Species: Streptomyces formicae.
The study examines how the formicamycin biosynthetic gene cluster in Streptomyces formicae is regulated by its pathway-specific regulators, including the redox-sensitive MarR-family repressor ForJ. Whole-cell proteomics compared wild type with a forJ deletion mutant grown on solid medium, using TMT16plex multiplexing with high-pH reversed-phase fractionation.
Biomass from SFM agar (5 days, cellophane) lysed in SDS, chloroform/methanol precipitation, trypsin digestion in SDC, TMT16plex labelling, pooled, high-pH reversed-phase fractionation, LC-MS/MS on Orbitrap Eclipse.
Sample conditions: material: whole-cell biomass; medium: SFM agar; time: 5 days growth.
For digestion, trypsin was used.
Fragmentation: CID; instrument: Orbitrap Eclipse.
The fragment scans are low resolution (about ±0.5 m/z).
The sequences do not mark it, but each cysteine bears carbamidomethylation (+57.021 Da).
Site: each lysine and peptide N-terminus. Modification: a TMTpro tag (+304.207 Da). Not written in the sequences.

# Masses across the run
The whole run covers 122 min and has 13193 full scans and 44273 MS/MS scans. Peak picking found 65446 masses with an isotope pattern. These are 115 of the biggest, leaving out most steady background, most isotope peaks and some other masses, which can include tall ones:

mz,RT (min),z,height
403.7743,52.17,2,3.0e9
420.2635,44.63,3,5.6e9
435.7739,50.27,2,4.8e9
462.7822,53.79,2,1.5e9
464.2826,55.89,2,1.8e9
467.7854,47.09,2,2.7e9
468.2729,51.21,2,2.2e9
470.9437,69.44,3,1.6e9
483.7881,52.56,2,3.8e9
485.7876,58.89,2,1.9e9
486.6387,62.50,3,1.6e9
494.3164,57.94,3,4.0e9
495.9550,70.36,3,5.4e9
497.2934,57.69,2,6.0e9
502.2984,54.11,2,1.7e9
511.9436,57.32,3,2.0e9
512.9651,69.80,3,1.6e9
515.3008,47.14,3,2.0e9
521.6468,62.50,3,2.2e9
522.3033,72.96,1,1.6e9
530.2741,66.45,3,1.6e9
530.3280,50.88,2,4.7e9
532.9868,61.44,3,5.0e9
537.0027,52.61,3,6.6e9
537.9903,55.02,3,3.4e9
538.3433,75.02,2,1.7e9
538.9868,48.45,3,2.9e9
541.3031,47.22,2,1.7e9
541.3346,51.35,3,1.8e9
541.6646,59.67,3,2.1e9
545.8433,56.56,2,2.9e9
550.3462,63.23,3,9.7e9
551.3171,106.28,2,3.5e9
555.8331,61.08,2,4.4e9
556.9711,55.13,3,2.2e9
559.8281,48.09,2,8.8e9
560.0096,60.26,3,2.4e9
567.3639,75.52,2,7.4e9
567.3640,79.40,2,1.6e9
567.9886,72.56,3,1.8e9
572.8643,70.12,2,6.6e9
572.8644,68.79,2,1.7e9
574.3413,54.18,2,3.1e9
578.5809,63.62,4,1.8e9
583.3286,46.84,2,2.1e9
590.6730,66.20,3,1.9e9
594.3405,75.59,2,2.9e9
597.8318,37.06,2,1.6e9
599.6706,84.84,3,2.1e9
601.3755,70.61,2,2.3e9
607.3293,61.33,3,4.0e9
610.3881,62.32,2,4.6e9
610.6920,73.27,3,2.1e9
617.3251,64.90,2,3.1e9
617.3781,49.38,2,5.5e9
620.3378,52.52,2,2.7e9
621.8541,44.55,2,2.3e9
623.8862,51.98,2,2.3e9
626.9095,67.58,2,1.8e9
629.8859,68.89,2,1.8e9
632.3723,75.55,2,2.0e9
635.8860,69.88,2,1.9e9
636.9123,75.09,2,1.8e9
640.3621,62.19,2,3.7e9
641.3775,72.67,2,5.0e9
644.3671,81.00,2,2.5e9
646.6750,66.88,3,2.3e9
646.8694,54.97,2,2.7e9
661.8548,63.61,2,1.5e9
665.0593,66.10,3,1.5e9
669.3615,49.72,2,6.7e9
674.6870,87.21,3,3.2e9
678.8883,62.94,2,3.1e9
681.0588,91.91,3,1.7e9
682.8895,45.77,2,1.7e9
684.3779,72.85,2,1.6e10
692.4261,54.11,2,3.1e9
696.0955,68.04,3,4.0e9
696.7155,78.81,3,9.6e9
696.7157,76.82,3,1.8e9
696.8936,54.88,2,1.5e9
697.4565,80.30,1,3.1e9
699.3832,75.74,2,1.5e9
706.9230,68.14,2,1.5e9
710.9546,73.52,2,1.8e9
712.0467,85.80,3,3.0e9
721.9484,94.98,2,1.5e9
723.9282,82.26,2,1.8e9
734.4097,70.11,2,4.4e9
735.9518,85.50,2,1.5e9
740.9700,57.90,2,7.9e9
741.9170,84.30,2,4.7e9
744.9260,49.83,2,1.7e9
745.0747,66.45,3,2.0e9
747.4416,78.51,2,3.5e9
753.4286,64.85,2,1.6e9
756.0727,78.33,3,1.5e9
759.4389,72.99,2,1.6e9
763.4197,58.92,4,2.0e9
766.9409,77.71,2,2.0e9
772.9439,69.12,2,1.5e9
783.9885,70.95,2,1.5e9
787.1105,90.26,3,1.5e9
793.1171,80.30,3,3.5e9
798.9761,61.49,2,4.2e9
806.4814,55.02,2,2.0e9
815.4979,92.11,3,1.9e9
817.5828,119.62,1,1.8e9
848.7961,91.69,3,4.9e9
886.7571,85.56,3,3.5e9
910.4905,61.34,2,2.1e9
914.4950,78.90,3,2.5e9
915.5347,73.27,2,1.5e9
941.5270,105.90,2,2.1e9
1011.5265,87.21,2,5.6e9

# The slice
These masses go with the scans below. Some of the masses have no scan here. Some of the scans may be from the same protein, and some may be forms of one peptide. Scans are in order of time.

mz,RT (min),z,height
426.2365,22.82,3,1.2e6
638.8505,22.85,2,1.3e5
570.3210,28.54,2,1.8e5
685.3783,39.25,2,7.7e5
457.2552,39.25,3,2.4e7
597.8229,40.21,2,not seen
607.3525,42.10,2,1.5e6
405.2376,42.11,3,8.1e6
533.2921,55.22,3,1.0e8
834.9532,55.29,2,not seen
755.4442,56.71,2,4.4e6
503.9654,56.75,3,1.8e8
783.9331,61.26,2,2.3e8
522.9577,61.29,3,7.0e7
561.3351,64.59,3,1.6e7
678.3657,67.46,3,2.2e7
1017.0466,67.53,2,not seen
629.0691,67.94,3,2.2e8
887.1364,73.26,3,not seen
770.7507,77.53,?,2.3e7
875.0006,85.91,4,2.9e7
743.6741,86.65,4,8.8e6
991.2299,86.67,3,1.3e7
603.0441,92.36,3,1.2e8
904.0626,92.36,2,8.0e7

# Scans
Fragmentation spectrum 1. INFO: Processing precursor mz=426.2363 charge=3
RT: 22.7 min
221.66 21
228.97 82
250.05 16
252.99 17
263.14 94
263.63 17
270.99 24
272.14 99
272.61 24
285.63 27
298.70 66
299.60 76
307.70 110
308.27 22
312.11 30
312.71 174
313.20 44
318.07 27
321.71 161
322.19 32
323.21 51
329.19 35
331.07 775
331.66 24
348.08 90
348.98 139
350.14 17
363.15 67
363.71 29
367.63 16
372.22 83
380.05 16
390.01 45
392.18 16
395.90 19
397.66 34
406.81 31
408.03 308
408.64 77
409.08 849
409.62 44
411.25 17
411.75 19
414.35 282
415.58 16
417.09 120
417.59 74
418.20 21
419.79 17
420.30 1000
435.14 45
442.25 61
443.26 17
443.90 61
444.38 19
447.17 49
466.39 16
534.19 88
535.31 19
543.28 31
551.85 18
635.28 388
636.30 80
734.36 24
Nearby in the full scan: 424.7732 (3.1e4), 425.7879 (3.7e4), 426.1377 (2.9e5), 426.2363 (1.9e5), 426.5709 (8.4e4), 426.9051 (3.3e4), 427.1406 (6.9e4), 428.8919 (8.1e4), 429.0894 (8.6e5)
Possible sequences: {"HTVTSGSQR": "98%"}
Protein: N-acetylmuramoyl-L-alanine amidase domain-containing protein (KY5_5376c, A0A291QFY1)
Ions assigned:
272.14  b2++
321.71  b3++
372.22  b4++ or y3-H2O+
414.35  a1+
420.30  prec-H2O+++
442.25  b1+
443.26  b1+ isotope
447.17  y4+
534.19  y5+
535.31  y5+ isotope
543.28  b2+
635.28  y6+
636.30  y6+ isotope
734.36  y7+

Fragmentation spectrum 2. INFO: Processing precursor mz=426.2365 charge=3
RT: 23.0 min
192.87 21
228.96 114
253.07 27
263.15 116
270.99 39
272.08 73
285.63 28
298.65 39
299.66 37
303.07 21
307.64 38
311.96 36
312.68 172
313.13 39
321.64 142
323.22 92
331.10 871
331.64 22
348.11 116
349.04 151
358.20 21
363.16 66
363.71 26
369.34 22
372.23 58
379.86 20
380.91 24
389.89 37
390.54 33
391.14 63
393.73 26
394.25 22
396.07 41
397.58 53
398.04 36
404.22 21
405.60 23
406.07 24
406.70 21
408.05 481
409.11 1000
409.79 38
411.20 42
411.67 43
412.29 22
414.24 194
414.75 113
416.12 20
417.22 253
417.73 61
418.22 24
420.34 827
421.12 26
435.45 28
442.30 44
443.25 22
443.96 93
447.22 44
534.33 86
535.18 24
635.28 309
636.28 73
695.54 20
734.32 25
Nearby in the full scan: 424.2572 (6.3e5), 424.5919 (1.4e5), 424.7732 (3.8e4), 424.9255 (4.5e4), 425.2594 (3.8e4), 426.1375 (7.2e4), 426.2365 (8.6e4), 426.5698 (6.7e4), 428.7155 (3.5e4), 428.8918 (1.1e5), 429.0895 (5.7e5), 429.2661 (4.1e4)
The same precursor as scan 1 and at about the same time. Shared peaks include scan 1's b1+, b3++, y4+, y5+, y6+ and y7+.
Possible sequences: {"HTVTSGSQR": "98%"}
Protein: N-acetylmuramoyl-L-alanine amidase domain-containing protein (KY5_5376c, A0A291QFY1)
Ions assigned:
321.64  b3++
414.24  a1+
420.34  prec-H2O+++
442.30  b1+
447.22  y4+
534.33  y5+
535.18  y5+ isotope
635.28  y6+
636.28  y6+ isotope
734.32  y7+

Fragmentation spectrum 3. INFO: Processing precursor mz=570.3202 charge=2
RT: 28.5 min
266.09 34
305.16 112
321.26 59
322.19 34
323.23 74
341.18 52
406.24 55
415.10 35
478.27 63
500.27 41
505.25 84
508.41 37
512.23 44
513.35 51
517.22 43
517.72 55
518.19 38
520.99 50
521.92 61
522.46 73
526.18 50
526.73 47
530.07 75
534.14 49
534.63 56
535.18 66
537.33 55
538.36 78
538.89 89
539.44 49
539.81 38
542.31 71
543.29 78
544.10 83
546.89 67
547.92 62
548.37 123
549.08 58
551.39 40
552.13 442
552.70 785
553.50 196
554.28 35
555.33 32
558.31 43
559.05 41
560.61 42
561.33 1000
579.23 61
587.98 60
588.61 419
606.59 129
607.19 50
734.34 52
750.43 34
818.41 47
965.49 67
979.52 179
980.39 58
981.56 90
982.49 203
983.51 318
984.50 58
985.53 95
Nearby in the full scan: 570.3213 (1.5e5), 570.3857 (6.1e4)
Against scan 1, the neutral mass is about 137.06 Da lighter. The peaks in common include that scan's y5+ and y7+. Moved by the same mass: that scan's b2+ to 406.24 (b1+ here).
Possible sequences: {"TVTSGSQR": "95%"}
Protein: N-acetylmuramoyl-L-alanine amidase domain-containing protein (KY5_5376c, A0A291QFY1)
Ions assigned:
406.24  b1+
505.25  b2+
517.22  y5-NH3+
534.14  y5+
561.33  prec-H2O++
606.59  b3+
734.34  y7+
750.43  b5+
965.49  b7+

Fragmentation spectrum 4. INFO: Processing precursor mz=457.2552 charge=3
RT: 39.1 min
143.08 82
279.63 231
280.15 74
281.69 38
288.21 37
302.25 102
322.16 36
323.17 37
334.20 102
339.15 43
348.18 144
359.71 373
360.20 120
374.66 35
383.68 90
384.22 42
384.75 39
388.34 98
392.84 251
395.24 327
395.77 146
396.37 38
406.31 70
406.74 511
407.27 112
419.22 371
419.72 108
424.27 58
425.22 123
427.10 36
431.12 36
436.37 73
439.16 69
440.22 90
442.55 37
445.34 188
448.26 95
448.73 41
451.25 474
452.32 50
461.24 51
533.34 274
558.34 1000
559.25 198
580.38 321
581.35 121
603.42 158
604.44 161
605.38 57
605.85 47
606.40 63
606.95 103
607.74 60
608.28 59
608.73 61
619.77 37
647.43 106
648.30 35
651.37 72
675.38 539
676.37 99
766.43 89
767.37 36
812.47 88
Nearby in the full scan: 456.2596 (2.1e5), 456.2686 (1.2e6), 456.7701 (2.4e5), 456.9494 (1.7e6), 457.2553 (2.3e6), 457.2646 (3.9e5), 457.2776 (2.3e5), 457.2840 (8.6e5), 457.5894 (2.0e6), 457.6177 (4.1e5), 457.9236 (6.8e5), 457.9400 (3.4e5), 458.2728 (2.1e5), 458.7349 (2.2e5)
Possible sequences: {"LDAAHPQTGR": "99%"}
Protein: Serine protease (KY5_7358c, A0A291QLI5)
Ions assigned:
279.63  y5++
348.18  y6++
383.68  y7++
406.74  b5++
419.22  y8++
451.25  prec-H2O+++
461.24  y4+
533.34  b2+
558.34  y5+
559.25  y5+ isotope
604.44  b3+
605.38  b3+ isotope
647.43  a4+
675.38  b4+
676.37  b4+ isotope
766.43  y7+
767.37  y7+ isotope
812.47  b5+

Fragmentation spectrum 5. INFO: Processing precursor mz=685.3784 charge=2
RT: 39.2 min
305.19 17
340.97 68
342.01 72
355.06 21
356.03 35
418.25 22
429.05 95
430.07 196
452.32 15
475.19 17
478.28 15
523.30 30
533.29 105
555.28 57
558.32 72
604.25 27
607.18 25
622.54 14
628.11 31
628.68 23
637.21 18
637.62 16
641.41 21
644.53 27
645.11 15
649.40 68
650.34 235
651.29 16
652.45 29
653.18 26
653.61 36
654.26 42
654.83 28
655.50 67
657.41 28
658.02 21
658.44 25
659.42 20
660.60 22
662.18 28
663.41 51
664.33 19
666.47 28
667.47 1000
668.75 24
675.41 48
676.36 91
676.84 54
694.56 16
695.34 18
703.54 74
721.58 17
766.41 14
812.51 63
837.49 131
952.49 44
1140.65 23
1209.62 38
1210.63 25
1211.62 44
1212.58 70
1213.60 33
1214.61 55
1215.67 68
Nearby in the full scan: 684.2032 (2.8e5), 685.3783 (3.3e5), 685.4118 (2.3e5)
Same neutral mass as scan 4, in a different charge state and at about the same time. Shared peaks include scan 4's b2+, b3+, b4+, b5+ and y5+.
Possible sequences: {"LDAAHPQTGR": "75%"}
Protein: Serine protease (KY5_7358c, A0A291QLI5), if the peptide is right
Ions assigned:
418.25  b1+
533.29  b2+
558.32  y5+
604.25  b3+
657.41  b4-H2O+
675.41  b4+
676.36  prec-H2O++
812.51  b5+
837.49  y8+
952.49  y9+

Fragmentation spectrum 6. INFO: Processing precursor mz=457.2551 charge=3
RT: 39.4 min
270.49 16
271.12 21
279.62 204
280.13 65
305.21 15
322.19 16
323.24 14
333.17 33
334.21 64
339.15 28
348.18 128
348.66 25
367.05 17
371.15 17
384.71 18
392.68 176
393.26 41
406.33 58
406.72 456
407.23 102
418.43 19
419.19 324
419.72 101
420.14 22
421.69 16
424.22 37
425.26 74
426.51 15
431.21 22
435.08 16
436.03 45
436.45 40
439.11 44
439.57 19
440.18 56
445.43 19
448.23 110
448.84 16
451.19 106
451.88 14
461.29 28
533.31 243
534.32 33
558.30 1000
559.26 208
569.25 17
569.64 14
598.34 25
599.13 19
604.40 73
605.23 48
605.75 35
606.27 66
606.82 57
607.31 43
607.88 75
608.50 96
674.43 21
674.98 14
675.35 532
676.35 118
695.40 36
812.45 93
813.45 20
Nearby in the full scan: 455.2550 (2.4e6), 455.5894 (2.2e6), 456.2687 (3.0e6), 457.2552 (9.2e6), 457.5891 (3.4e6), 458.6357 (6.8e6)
Same precursor as scan 4 and at about the same time. Shared peaks include that scan's b4+, b5+, b5++, y4+, y5+, y5++, y6++ and y8++.
Possible sequences: {"LDAAHPQTGR": "99%"}
Protein: Serine protease (KY5_7358c, A0A291QLI5)
Ions assigned:
279.62  y5++
333.17  y3+
348.18  y6++
406.72  b5++
419.19  y8++
451.19  prec-H2O+++
461.29  y4+
533.31  b2+
534.32  b2+ isotope
558.30  y5+
559.26  y5+ isotope
598.34  b9++
604.40  b3+
675.35  b4+
676.35  b4+ isotope
695.40  y6+
812.45  b5+
813.45  b5+ isotope

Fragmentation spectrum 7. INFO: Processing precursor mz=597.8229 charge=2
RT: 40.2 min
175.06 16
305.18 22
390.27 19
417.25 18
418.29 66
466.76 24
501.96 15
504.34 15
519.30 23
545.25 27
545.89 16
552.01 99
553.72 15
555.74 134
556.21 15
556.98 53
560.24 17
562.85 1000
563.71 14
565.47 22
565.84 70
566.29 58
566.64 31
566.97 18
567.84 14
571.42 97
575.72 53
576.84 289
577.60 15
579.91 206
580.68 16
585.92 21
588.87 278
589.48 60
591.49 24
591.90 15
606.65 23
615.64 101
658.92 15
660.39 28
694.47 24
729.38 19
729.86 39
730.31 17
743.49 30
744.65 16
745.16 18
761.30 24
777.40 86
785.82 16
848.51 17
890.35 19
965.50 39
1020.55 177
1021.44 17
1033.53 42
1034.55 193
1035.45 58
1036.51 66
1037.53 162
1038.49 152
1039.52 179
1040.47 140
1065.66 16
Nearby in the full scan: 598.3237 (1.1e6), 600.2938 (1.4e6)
Possible sequences: {"LGNATSGDR": "99%"}
Protein: D-inositol 3-phosphate glycosyltransferase (KY5_0165c, A0A291Q0Y9)
Ions assigned:
418.29  b1+
571.42  b3-H2O+
588.87  prec-H2O++
589.48  b3+
660.39  b4+
743.49  b5-H2O+
744.65  b5-H2O+ isotope
777.40  y8+
848.51  b6+
1020.55  b8+
1021.44  b8+ isotope

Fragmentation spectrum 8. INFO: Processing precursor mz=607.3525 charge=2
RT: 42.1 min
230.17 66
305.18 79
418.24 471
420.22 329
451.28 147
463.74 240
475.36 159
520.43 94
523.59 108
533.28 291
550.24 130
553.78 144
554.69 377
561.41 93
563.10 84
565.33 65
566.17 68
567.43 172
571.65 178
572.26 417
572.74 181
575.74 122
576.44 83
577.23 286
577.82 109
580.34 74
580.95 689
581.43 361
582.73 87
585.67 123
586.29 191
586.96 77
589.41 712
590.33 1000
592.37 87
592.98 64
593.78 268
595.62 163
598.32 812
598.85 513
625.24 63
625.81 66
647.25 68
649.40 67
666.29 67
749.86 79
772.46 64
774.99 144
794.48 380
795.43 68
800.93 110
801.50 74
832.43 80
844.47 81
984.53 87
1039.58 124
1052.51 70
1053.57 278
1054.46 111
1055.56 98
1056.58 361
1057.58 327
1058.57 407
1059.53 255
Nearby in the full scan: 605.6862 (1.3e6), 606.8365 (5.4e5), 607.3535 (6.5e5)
Possible sequences: {"DQVAHALR": "95%"}
Protein: D-amino-acid oxidase (KY5_6952c, A0A291QJI0)
Ions assigned:
420.22  b1+
520.43  a2+ or b7++
550.24  y5-NH3+
567.43  y5+
598.32  prec-H2O++
647.25  b3+
649.40  y6-NH3+
666.29  y6+
794.48  y7+
795.43  y7+ isotope
1039.58  b7+

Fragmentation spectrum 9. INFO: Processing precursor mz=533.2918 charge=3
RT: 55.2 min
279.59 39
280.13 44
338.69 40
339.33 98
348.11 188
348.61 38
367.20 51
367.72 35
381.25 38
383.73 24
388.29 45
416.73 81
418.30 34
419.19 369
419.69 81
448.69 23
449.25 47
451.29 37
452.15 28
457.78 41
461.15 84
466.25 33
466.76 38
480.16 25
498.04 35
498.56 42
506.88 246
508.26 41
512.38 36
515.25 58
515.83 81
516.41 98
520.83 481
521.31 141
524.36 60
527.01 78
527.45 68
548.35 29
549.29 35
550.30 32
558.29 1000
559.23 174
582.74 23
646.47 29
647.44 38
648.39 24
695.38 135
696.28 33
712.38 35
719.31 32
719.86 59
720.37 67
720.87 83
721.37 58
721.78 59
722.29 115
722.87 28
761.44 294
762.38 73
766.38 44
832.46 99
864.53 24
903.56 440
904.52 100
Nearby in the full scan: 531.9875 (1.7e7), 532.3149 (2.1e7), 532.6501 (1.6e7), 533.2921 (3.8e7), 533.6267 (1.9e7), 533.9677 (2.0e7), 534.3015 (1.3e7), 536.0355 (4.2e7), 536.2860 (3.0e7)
Compared with scan 4, this peptide measures about 228.11 Da heavier. Shared peaks include scan 4's y4+, y5+, y6++, y7+, y7++ and y8++. Moved by the same mass, divided by the ion's charge: scan 4's b2+ to 761.44 (b4+ here), b3+ to 832.46 (b5+ here), b4+ to 903.56 (b6+ here), b5++ to 520.83 (b7++ here).
Possible sequences: {"LDLDAAHPQTGR": "99%"}
Protein: Serine protease (KY5_7358c, A0A291QLI5)
Ions assigned:
339.33  y6-H2O++
348.11  y6++
383.73  y7++
416.73  b5++
418.30  b1+
419.19  y8++
461.15  y4+
520.83  b7++
558.29  y5+
559.23  y5+ isotope
646.47  b3+
695.38  y6+
696.28  y6+ isotope
712.38  b11++
761.44  b4+
762.38  b4+ isotope
766.38  y7+
832.46  b5+
903.56  b6+
904.52  b6+ isotope

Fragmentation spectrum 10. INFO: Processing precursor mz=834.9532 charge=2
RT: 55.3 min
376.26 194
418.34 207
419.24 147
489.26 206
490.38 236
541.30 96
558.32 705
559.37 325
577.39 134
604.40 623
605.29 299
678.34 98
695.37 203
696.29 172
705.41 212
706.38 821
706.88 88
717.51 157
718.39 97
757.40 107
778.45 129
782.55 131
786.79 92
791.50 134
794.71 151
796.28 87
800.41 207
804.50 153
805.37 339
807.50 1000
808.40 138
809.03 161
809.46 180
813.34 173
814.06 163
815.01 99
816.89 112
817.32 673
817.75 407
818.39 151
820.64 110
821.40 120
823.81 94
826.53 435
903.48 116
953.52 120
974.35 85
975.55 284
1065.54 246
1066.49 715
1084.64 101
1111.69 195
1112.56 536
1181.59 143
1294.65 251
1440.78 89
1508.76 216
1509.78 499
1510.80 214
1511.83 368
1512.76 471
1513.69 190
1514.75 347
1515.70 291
Compared with scan 9, the neutral mass is about 71.04 Da heavier. Shared peaks include scan 9's y5+ and y6+. Moved by the same mass: scan 9's b1+ to 489.26 (b2+ here), b3+ to 717.51 (b4+ here), b5+ to 903.48 (b6+ here).
Possible sequences: {"ALDLDAAHPQTGR": "99%"}
Protein: Serine protease (KY5_7358c, A0A291QLI5)
Ions assigned:
376.26  b1+
489.26  b2+
541.30  y5-NH3+
558.32  y5+
559.37  y5+ isotope
604.40  b3+
605.29  b3+ isotope
678.34  y6-NH3+
695.37  y6+
717.51  b4+
804.50  a5+
903.48  b6+
1065.54  y10+
1111.69  b8+

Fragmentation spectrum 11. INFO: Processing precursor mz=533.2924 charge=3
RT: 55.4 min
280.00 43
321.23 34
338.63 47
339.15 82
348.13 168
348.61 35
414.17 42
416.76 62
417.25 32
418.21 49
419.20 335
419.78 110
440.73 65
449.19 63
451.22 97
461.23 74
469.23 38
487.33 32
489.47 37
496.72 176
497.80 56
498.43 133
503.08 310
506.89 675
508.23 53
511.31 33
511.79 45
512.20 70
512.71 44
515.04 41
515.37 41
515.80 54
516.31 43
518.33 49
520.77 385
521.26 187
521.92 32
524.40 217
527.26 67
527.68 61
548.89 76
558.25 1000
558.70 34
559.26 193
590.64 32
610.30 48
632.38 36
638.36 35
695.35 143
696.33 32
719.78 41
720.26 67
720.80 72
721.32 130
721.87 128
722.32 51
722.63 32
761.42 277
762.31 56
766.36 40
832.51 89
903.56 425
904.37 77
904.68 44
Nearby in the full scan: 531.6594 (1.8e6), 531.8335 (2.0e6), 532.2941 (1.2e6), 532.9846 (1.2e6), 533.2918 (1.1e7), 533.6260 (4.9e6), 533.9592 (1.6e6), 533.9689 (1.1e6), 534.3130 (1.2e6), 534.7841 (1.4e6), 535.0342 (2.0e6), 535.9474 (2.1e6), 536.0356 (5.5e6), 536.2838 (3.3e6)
The same precursor as scan 9 and at about the same time. The peaks in common include that scan's b6+, b7++, y4+, y5+, y6+, y6++, y7+ and y8++.
Possible sequences: {"LDLDAAHPQTGR": "99%"}
Protein: Serine protease (KY5_7358c, A0A291QLI5)
Ions assigned:
339.15  y6-H2O++
348.13  y6++
418.21  b1+
419.20  y8++
461.23  y4+
520.77  b7++
524.40  y10-H2O++
558.25  y5+
695.35  y6+
696.33  y6+ isotope
761.42  b4+
762.31  b4+ isotope
766.36  y7+
832.51  b5+
903.56  b6+
904.37  b6+ isotope

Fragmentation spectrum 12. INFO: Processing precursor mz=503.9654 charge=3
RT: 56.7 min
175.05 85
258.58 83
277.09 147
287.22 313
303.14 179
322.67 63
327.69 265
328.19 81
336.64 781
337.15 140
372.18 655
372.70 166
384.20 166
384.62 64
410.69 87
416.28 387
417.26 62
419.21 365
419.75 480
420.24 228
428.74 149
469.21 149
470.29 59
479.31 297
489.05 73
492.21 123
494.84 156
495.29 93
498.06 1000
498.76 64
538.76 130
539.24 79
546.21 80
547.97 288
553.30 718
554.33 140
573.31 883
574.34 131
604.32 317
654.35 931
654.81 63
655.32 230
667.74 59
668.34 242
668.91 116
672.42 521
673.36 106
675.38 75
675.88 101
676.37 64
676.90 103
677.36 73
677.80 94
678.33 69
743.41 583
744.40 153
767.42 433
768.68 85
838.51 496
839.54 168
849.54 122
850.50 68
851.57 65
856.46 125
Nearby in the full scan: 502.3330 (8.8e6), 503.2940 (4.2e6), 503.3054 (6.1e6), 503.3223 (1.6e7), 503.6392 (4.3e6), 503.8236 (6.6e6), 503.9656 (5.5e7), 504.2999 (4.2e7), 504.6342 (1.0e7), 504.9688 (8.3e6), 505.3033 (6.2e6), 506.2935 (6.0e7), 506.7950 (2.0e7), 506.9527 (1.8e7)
Possible sequences: {"NPGVALTHLQR": "99%"}
Protein: Putative small membrane protein (KY5_3726, A0A291QB96)
Ions assigned:
175.05  y1+
303.14  y2+
327.69  y5++
372.18  b5++
384.20  y6++
416.28  y3+
417.26  y3+ isotope
419.21  b1+
419.75  y7++
428.74  b6++
469.21  y8++
479.31  b7++
538.76  b8-H2O++
546.21  y10++
547.97  b8++
553.30  y4+
554.33  y4+ isotope
573.31  b3+
574.34  b3+ isotope
604.32  b9++
654.35  y5+
668.34  b10++
672.42  b4+
673.36  b4+ isotope
743.41  b5+
744.40  b5+ isotope
767.42  y6+
838.51  y7+
839.54  y7+ isotope
856.46  b6+

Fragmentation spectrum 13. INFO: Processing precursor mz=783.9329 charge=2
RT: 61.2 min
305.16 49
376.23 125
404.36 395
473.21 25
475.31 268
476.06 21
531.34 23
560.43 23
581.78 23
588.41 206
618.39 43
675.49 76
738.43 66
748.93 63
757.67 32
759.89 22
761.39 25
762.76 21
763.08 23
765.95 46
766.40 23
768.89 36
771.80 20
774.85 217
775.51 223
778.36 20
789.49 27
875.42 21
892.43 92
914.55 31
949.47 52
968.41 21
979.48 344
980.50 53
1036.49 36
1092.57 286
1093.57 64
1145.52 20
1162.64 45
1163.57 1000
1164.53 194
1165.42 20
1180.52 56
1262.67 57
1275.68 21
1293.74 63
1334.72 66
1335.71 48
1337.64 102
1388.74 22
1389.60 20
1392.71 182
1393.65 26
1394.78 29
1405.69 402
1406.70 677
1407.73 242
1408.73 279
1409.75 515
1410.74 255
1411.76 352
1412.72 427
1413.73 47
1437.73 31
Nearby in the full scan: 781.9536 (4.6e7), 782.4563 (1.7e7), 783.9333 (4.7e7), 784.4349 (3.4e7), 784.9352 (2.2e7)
Possible sequences: {"VALSNCSGSLVR": "99%"}
Protein: Serine protease (KY5_7358c, A0A291QLI5)
Ions assigned:
376.23  a1+
404.36  b1+
475.31  b2+
531.34  y5+
560.43  a3+
588.41  b3+
618.39  y6+
675.49  b4+
761.39  y7-NH3+
774.85  prec-H2O++
778.36  y7+
789.49  b5+
875.42  y8-NH3+
892.43  y8+
949.47  b6+
979.48  y9+
980.50  y9+ isotope
1036.49  b7+
1092.57  y10+
1093.57  b8+
1145.52  y11-H2O+
1162.64  b9-H2O+
1163.57  y11+
1164.53  y11+ isotope
1180.52  b9+
1275.68  b10-H2O+
1293.74  b10+
1392.71  b11+
1393.65  b11+ isotope

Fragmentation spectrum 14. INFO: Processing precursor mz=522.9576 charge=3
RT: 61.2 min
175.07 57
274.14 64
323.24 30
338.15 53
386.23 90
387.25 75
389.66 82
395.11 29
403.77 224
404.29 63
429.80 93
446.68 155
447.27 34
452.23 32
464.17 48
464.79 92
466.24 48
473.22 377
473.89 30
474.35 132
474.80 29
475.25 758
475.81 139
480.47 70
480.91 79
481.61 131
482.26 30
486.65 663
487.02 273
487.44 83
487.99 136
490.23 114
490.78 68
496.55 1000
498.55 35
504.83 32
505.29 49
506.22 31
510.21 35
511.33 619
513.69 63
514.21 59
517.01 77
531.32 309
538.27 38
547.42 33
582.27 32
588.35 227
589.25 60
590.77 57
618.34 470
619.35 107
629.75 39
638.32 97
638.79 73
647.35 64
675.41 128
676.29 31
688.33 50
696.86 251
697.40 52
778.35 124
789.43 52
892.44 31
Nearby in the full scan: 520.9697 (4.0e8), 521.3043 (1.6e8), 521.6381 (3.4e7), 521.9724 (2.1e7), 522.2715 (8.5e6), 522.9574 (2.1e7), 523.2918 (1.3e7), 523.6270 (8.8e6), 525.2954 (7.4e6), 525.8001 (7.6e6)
The same neutral mass as scan 13, in a different charge state and at about the same time. Recurring here: that scan's b1+, b3+, b4+, b5+, y5+, y6+, y7+ and y8+.
Possible sequences: {"VALSNCSGSLVR": "99%"}
Protein: Serine protease (KY5_7358c, A0A291QLI5)
Ions assigned:
175.07  y1+
274.14  y2+
389.66  y7++
404.29  b1+
446.68  y8++
475.25  b6++ or b2+
490.23  y9++
531.32  y5+
588.35  b3+
589.25  b3+ isotope
590.77  b9++
618.34  y6+
619.35  y6+ isotope
638.32  b10-H2O++
675.41  b4+
676.29  b4+ isotope
696.86  b11++
778.35  y7+
789.43  b5+
892.44  y8+

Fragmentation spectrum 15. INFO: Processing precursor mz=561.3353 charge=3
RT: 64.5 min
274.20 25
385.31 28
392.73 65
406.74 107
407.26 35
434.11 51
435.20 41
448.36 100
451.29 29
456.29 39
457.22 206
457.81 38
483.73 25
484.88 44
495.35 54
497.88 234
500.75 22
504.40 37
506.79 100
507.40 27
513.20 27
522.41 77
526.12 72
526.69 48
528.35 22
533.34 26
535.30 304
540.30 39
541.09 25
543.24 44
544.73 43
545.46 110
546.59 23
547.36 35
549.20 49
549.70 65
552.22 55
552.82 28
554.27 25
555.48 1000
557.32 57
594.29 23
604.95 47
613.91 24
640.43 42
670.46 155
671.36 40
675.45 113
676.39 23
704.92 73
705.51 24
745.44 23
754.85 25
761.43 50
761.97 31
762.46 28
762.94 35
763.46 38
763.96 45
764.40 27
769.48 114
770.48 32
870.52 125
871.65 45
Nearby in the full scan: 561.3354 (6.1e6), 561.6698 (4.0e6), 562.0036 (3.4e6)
Possible sequences: {"EQLHTVITAPLR": "99%"}
Protein: Novel STAND NTPase 1 domain-containing protein (KY5_6430, A0A291QIR0)
Ions assigned:
406.74  b4++
448.36  b5-H2O++
456.29  y4+
457.22  b5++
497.88  b6-H2O++
506.79  b6++
555.48  prec-H2O+++
557.32  y5+
670.46  y6+
671.36  y6+ isotope
675.45  b3+
676.39  b3+ isotope
769.48  y7+
770.48  y7+ isotope
870.52  y8+
871.65  y8+ isotope

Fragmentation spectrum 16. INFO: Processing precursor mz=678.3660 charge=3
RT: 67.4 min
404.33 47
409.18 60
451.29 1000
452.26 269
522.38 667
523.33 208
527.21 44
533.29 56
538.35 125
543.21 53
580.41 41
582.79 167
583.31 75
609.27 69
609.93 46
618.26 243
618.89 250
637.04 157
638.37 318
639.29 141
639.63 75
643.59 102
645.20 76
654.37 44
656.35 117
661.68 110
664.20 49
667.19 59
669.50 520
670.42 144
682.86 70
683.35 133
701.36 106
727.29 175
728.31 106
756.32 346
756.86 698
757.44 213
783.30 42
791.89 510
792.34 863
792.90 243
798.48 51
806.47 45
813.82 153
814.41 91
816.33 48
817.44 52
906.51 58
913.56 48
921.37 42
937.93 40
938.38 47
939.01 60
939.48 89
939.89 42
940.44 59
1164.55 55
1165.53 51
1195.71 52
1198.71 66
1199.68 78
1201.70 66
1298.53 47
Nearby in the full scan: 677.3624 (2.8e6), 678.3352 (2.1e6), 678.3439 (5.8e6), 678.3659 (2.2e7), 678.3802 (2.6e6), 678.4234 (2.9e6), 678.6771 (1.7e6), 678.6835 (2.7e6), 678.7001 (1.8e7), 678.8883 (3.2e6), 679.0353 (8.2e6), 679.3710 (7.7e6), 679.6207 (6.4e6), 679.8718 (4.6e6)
Possible sequences: {"VYAPANDEAEFAK": "99%"}
Protein: D-inositol 3-phosphate glycosyltransferase (KY5_0165c, A0A291Q0Y9)
Ions assigned:
404.33  b1+
451.29  y1+
452.26  y1+ isotope
522.38  y2+
523.33  y2+ isotope
582.79  b8++
618.26  b9++
638.37  b3+
639.29  b3+ isotope
669.50  y3+
670.42  y3+ isotope
682.86  b10++
756.86  b11++
792.34  b12++
798.48  y4+
806.47  b5+
1164.55  b8+
1165.53  b8+ isotope
1298.53  y9+

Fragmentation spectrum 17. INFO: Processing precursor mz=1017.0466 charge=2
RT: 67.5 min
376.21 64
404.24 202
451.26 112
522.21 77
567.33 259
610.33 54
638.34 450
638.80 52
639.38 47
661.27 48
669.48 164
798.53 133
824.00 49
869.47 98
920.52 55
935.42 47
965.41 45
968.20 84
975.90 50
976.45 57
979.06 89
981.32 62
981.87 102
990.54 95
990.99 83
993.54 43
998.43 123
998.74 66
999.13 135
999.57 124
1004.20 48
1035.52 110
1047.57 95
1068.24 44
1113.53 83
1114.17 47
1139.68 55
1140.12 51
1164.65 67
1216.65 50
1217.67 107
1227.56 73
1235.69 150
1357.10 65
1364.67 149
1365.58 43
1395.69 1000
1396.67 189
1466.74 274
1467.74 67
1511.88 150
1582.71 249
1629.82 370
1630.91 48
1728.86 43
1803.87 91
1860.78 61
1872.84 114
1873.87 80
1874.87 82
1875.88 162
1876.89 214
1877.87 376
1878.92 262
Same neutral mass as scan 16, at another charge and at about the same time. Shared peaks include that scan's b1+, b3+, b8+, y1+, y2+, y3+ and y4+.
Possible sequences: {"VYAPANDEAEFAK": "99%"}
Protein: D-inositol 3-phosphate glycosyltransferase (KY5_0165c, A0A291Q0Y9)
Ions assigned:
376.21  a1+
404.24  b1+
451.26  y1+
522.21  y2+
567.33  b2+
610.33  a3+
638.34  b3+
669.48  y3+
798.53  y4+
869.47  y5+
920.52  b6+
998.43  y6+
1035.52  b7+
1113.53  y7+
1164.65  b8+
1217.67  b9-H2O+
1227.56  y8+
1235.69  b9+
1364.67  b10+
1365.58  b10+ isotope
1395.69  y10+
1396.67  y10+ isotope
1466.74  y11+
1467.74  y11+ isotope
1582.71  b12+
1629.82  y12+
1630.91  y12+ isotope

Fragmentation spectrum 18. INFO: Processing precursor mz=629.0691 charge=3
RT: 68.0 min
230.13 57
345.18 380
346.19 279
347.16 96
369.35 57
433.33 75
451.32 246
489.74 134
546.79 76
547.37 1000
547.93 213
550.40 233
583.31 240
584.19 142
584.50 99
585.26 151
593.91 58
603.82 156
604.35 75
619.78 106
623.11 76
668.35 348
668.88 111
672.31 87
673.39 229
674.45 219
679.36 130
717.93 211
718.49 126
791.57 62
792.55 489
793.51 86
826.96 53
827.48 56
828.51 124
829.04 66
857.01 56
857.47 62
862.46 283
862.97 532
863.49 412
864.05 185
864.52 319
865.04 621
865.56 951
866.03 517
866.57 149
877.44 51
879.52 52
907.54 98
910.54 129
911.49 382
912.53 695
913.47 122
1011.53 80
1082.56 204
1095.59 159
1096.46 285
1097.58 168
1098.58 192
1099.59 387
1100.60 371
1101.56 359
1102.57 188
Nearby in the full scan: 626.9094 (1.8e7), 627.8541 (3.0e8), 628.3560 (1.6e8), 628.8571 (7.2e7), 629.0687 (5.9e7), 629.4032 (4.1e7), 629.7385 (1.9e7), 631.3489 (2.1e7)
Possible sequences: {"KAGLDLEVK": "99%"}
Protein: Lipoprotein (KY5_1344c, A0A291Q426)
Ions assigned:
369.35  b1++
451.32  y1+
489.74  b4++
547.37  b5++
550.40  y2+
603.82  b6++
623.11  prec-H2O+++
668.35  b7++
679.36  y3+
717.93  b8++
791.57  b2-NH3+
792.55  y4+
793.51  y4+ isotope
865.56  b3+
907.54  y5+

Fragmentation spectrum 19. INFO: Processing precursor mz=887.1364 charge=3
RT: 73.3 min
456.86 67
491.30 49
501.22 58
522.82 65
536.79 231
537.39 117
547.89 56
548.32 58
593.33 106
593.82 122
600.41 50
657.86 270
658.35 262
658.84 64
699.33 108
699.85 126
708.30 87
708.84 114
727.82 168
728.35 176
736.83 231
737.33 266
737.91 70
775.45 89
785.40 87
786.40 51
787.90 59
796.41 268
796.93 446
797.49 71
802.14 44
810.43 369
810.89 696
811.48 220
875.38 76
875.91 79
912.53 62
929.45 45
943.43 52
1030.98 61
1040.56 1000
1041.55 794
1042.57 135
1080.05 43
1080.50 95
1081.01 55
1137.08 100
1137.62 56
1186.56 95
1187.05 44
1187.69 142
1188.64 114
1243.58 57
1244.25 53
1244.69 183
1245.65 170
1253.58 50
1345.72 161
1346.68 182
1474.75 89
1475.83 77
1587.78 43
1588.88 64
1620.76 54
Possible sequences: {"VLSNGHCLETGFPSAGQVIVNR": "99%"}
Protein: Serine protease (KY5_7358c, A0A291QLI5)
Ions assigned:
456.86  b6++
501.22  y4+
536.79  b7++
593.33  b8++
600.41  y5+
657.86  b9++
708.84  b10++
727.82  b11-H2O++
728.35  y6+
737.33  b11++
775.45  b5+
785.40  y7+
786.40  y7+ isotope
810.89  b12++
912.53  b6+
1030.98  b17++
1040.56  y10+
1041.55  y10+ isotope
1080.50  b18++
1137.08  b19++
1186.56  b20++
1187.69  y11+
1188.64  y11+ isotope
1244.69  y12+
1245.65  y12+ isotope
1345.72  y13+
1474.75  y14+
1475.83  y14+ isotope
1587.78  y15+

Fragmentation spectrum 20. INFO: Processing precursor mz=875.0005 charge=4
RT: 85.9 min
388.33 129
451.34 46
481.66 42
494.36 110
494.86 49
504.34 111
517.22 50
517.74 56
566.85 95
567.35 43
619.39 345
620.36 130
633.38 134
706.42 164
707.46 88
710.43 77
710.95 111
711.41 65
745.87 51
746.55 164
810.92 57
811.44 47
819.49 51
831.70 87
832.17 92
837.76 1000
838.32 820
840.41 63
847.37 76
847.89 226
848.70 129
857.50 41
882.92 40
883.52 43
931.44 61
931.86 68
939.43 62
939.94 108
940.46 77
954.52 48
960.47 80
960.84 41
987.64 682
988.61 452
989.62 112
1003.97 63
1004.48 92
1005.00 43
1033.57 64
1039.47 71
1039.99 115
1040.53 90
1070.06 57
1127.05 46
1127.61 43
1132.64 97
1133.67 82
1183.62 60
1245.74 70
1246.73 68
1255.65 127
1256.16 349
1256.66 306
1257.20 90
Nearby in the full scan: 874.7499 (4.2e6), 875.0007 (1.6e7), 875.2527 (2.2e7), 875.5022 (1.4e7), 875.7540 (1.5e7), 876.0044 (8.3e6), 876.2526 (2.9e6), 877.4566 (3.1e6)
Possible sequences: {"SLGDVDAAVINGNYALEAKPALSPAK": "99%"}
Protein: Lipoprotein (KY5_1344c, A0A291Q426)
Ions assigned:
451.34  y1+
494.36  y7++
504.34  y2-H2O+
566.85  b9++
619.39  y3+
620.36  y3+ isotope
706.42  y4+
707.46  y4+ isotope
710.43  y8++
819.49  y5+
838.32  b14-H2O++
847.89  b14++
882.92  b15++
939.94  b16++
987.64  y7+
988.61  y7+ isotope
1004.48  b17++
1033.57  b8+
1039.99  b18++
1132.64  b9+
1133.67  b9+ isotope
1245.74  b10+
1246.73  b10+ isotope
1256.16  b19++

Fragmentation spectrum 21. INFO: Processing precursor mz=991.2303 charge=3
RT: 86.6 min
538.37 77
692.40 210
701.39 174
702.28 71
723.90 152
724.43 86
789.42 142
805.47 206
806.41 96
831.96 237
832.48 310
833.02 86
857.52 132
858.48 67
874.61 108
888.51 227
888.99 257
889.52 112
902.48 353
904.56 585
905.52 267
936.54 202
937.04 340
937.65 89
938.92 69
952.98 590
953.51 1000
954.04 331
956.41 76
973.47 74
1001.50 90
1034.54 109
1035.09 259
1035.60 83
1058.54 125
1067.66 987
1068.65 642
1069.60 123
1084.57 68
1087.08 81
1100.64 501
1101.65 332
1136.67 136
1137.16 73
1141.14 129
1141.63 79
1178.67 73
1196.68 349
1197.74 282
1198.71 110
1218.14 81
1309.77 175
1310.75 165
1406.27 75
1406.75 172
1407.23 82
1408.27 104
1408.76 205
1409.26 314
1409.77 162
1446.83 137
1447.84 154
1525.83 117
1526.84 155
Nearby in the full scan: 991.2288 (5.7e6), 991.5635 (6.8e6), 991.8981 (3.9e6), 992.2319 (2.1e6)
Possible sequences: {"NGTDIVPVPGATVHLEPLGVYSK": "99%"}
Protein: Lipoprotein (KY5_1344c, A0A291Q426)
Ions assigned:
538.37  y2+
692.40  b4+
701.39  y3+
702.28  y3+ isotope
723.90  y10++
805.47  b5+
806.41  b5+ isotope
831.96  b14++
857.52  y5+
858.48  y5+ isotope
888.99  b15++
904.56  b6+
905.52  b6+ isotope
936.54  y15++
953.51  b16++
1001.50  b7+ or b17++
1034.54  y17++
1058.54  b18++
1067.66  y7+
1068.65  y7+ isotope
1084.57  y18++
1087.08  b19++
1100.64  b8+
1101.65  b8+ isotope
1141.14  y19++
1178.67  y8-H2O+
1196.68  y8+
1218.14  b21++
1309.77  y9+
1310.75  y9+ isotope
1408.76  b12-H2O+
1446.83  y10+
1447.84  y10+ isotope
1525.83  b13+

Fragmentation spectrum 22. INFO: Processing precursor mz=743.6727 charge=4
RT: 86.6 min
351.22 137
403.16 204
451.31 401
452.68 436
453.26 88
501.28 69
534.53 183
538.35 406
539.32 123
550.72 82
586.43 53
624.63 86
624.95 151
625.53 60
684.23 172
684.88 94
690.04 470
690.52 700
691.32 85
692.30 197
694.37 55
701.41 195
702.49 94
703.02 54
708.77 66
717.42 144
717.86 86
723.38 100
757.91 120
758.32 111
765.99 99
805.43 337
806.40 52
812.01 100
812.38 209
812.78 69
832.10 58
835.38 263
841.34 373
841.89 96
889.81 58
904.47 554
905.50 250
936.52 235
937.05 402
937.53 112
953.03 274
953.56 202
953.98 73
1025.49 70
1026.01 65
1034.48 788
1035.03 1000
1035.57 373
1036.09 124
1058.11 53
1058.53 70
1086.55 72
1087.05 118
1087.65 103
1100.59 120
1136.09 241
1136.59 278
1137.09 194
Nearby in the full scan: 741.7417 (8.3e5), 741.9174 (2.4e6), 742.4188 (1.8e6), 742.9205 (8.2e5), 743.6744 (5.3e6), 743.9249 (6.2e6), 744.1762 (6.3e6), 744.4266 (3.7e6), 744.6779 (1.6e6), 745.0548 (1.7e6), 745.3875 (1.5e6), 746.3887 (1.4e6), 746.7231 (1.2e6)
The same neutral mass as scan 21, in a different charge state and at about the same time. The peaks in common include scan 21's b14++, b16++, b18++, b19++, y2+, y3+, y15++ and y17++.
Possible sequences: {"NGTDIVPVPGATVHLEPLGVYSK": "99%"}
Protein: Lipoprotein (KY5_1344c, A0A291Q426)
Ions assigned:
351.22  y3++
451.31  y1+
501.28  b7++
534.53  y7++
538.35  y2+
539.32  y2+ isotope
624.95  y15+++
690.04  y17+++
692.30  b4+
701.41  y3+
702.49  y3+ isotope
805.43  b5+
806.40  b5+ isotope
832.10  b14++
904.47  b6+
905.50  b6+ isotope
936.52  y15++
953.03  b16++
1025.49  y17-H2O++
1035.03  y17++
1058.11  b18++
1087.05  b19++
1100.59  b8+
1136.59  b20++

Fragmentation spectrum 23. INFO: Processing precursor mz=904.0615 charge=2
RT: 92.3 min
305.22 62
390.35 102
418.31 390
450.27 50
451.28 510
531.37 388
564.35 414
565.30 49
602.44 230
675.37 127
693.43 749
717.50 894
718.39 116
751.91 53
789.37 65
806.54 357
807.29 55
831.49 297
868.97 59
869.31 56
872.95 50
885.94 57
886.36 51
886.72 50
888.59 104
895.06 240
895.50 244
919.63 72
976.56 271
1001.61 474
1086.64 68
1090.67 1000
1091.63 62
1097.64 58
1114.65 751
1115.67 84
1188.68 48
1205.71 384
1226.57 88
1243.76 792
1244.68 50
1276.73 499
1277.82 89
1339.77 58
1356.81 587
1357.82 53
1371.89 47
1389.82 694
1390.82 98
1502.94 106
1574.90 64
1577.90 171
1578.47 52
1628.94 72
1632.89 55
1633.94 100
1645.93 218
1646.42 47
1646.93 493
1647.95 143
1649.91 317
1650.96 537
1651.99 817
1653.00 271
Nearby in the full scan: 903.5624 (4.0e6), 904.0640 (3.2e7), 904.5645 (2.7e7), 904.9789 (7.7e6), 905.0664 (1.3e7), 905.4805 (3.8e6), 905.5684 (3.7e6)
Possible sequences: {"LLADNGLIELK": "99%"}
Protein: Lipoprotein (KY5_1344c, A0A291Q426)
Ions assigned:
390.35  a1+
418.31  b1+
451.28  y1+
531.37  b2+
564.35  y2+
565.30  y2+ isotope
602.44  b3+
675.37  y3-H2O+
693.43  y3+
717.50  b4+
718.39  b4+ isotope
806.54  y4+
831.49  b5+
888.59  b6+
895.06  prec-H2O++
919.63  y5+
976.56  y6+
1001.61  b7+
1086.64  a8+
1090.67  y7+
1091.63  y7+ isotope
1097.64  b8-NH3+
1114.65  b8+
1115.67  b8+ isotope
1188.68  y8-NH3+
1205.71  y8+
1226.57  b9-NH3+
1243.76  b9+
1244.68  b9+ isotope
1276.73  y9+
1277.82  y9+ isotope
1339.77  b10-NH3+
1356.81  b10+
1357.82  b10+ isotope
1371.89  y10-H2O+
1389.82  y10+
1390.82  y10+ isotope

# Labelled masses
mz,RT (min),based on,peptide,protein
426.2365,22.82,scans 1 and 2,HTVTSGSQR,N-acetylmuramoyl-L-alanine amidase domain-containing protein (A0A291QFY1)
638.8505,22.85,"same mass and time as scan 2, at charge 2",HTVTSGSQR,N-acetylmuramoyl-L-alanine amidase domain-containing protein (A0A291QFY1)
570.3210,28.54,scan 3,TVTSGSQR,N-acetylmuramoyl-L-alanine amidase domain-containing protein (A0A291QFY1)
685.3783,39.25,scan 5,LDAAHPQTGR (uncertain),"Serine protease (A0A291QLI5), if the peptide is right"
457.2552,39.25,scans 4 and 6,LDAAHPQTGR,Serine protease (A0A291QLI5)
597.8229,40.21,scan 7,LGNATSGDR,D-inositol 3-phosphate glycosyltransferase (A0A291Q0Y9)
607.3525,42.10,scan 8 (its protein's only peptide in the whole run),DQVAHALR,D-amino-acid oxidase (A0A291QJI0) (rests on one peptide)
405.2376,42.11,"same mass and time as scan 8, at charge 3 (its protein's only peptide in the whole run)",DQVAHALR,D-amino-acid oxidase (A0A291QJI0) (rests on one peptide)
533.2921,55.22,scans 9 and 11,LDLDAAHPQTGR,Serine protease (A0A291QLI5)
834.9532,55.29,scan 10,ALDLDAAHPQTGR,Serine protease (A0A291QLI5)
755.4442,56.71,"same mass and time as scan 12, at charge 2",NPGVALTHLQR,Putative small membrane protein (A0A291QB96)
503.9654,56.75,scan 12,NPGVALTHLQR,Putative small membrane protein (A0A291QB96)
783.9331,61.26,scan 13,VALSNCSGSLVR,Serine protease (A0A291QLI5)
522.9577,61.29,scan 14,VALSNCSGSLVR,Serine protease (A0A291QLI5)
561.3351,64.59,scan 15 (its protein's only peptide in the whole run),EQLHTVITAPLR,Novel STAND NTPase 1 domain-containing protein (A0A291QIR0) (rests on one peptide)
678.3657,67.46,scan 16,VYAPANDEAEFAK,D-inositol 3-phosphate glycosyltransferase (A0A291Q0Y9)
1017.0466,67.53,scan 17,VYAPANDEAEFAK,D-inositol 3-phosphate glycosyltransferase (A0A291Q0Y9)
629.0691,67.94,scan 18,KAGLDLEVK,Lipoprotein (A0A291Q426)
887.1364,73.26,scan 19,VLSNGHCLETGFPSAGQVIVNR,Serine protease (A0A291QLI5)
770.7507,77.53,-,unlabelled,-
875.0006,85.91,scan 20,SLGDVDAAVINGNYALEAKPALSPAK,Lipoprotein (A0A291Q426)
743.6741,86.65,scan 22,NGTDIVPVPGATVHLEPLGVYSK,Lipoprotein (A0A291Q426)
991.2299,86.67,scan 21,NGTDIVPVPGATVHLEPLGVYSK,Lipoprotein (A0A291Q426)
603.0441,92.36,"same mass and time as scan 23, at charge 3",LLADNGLIELK,Lipoprotein (A0A291Q426)
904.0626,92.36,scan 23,LLADNGLIELK,Lipoprotein (A0A291Q426)

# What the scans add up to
- Scans 1, 2 and 3: 2 peptides of N-acetylmuramoyl-L-alanine amidase domain-containing protein (KY5_5376c, A0A291QFY1). These scans cover residues 48-56 of its 196 residues.
- Scans 4, 6, 9, 10, 11, 13, 14 and 19: 5 peptides of Serine protease (KY5_7358c, A0A291QLI5). These scans cover residues 60-71, 83-104 and 158-170 of its 308 residues. Scan 5 may belong here too.
- Scans 7, 16 and 17: 2 peptides of D-inositol 3-phosphate glycosyltransferase (KY5_0165c, A0A291Q0Y9). These scans cover residues 2-10 and 345-357 of its 421 residues.
- Scans 18, 20, 21, 22 and 23: 4 peptides of Lipoprotein (KY5_1344c, A0A291Q426). These scans cover residues 61-69, 104-126, 155-165 and 197-222 of its 279 residues.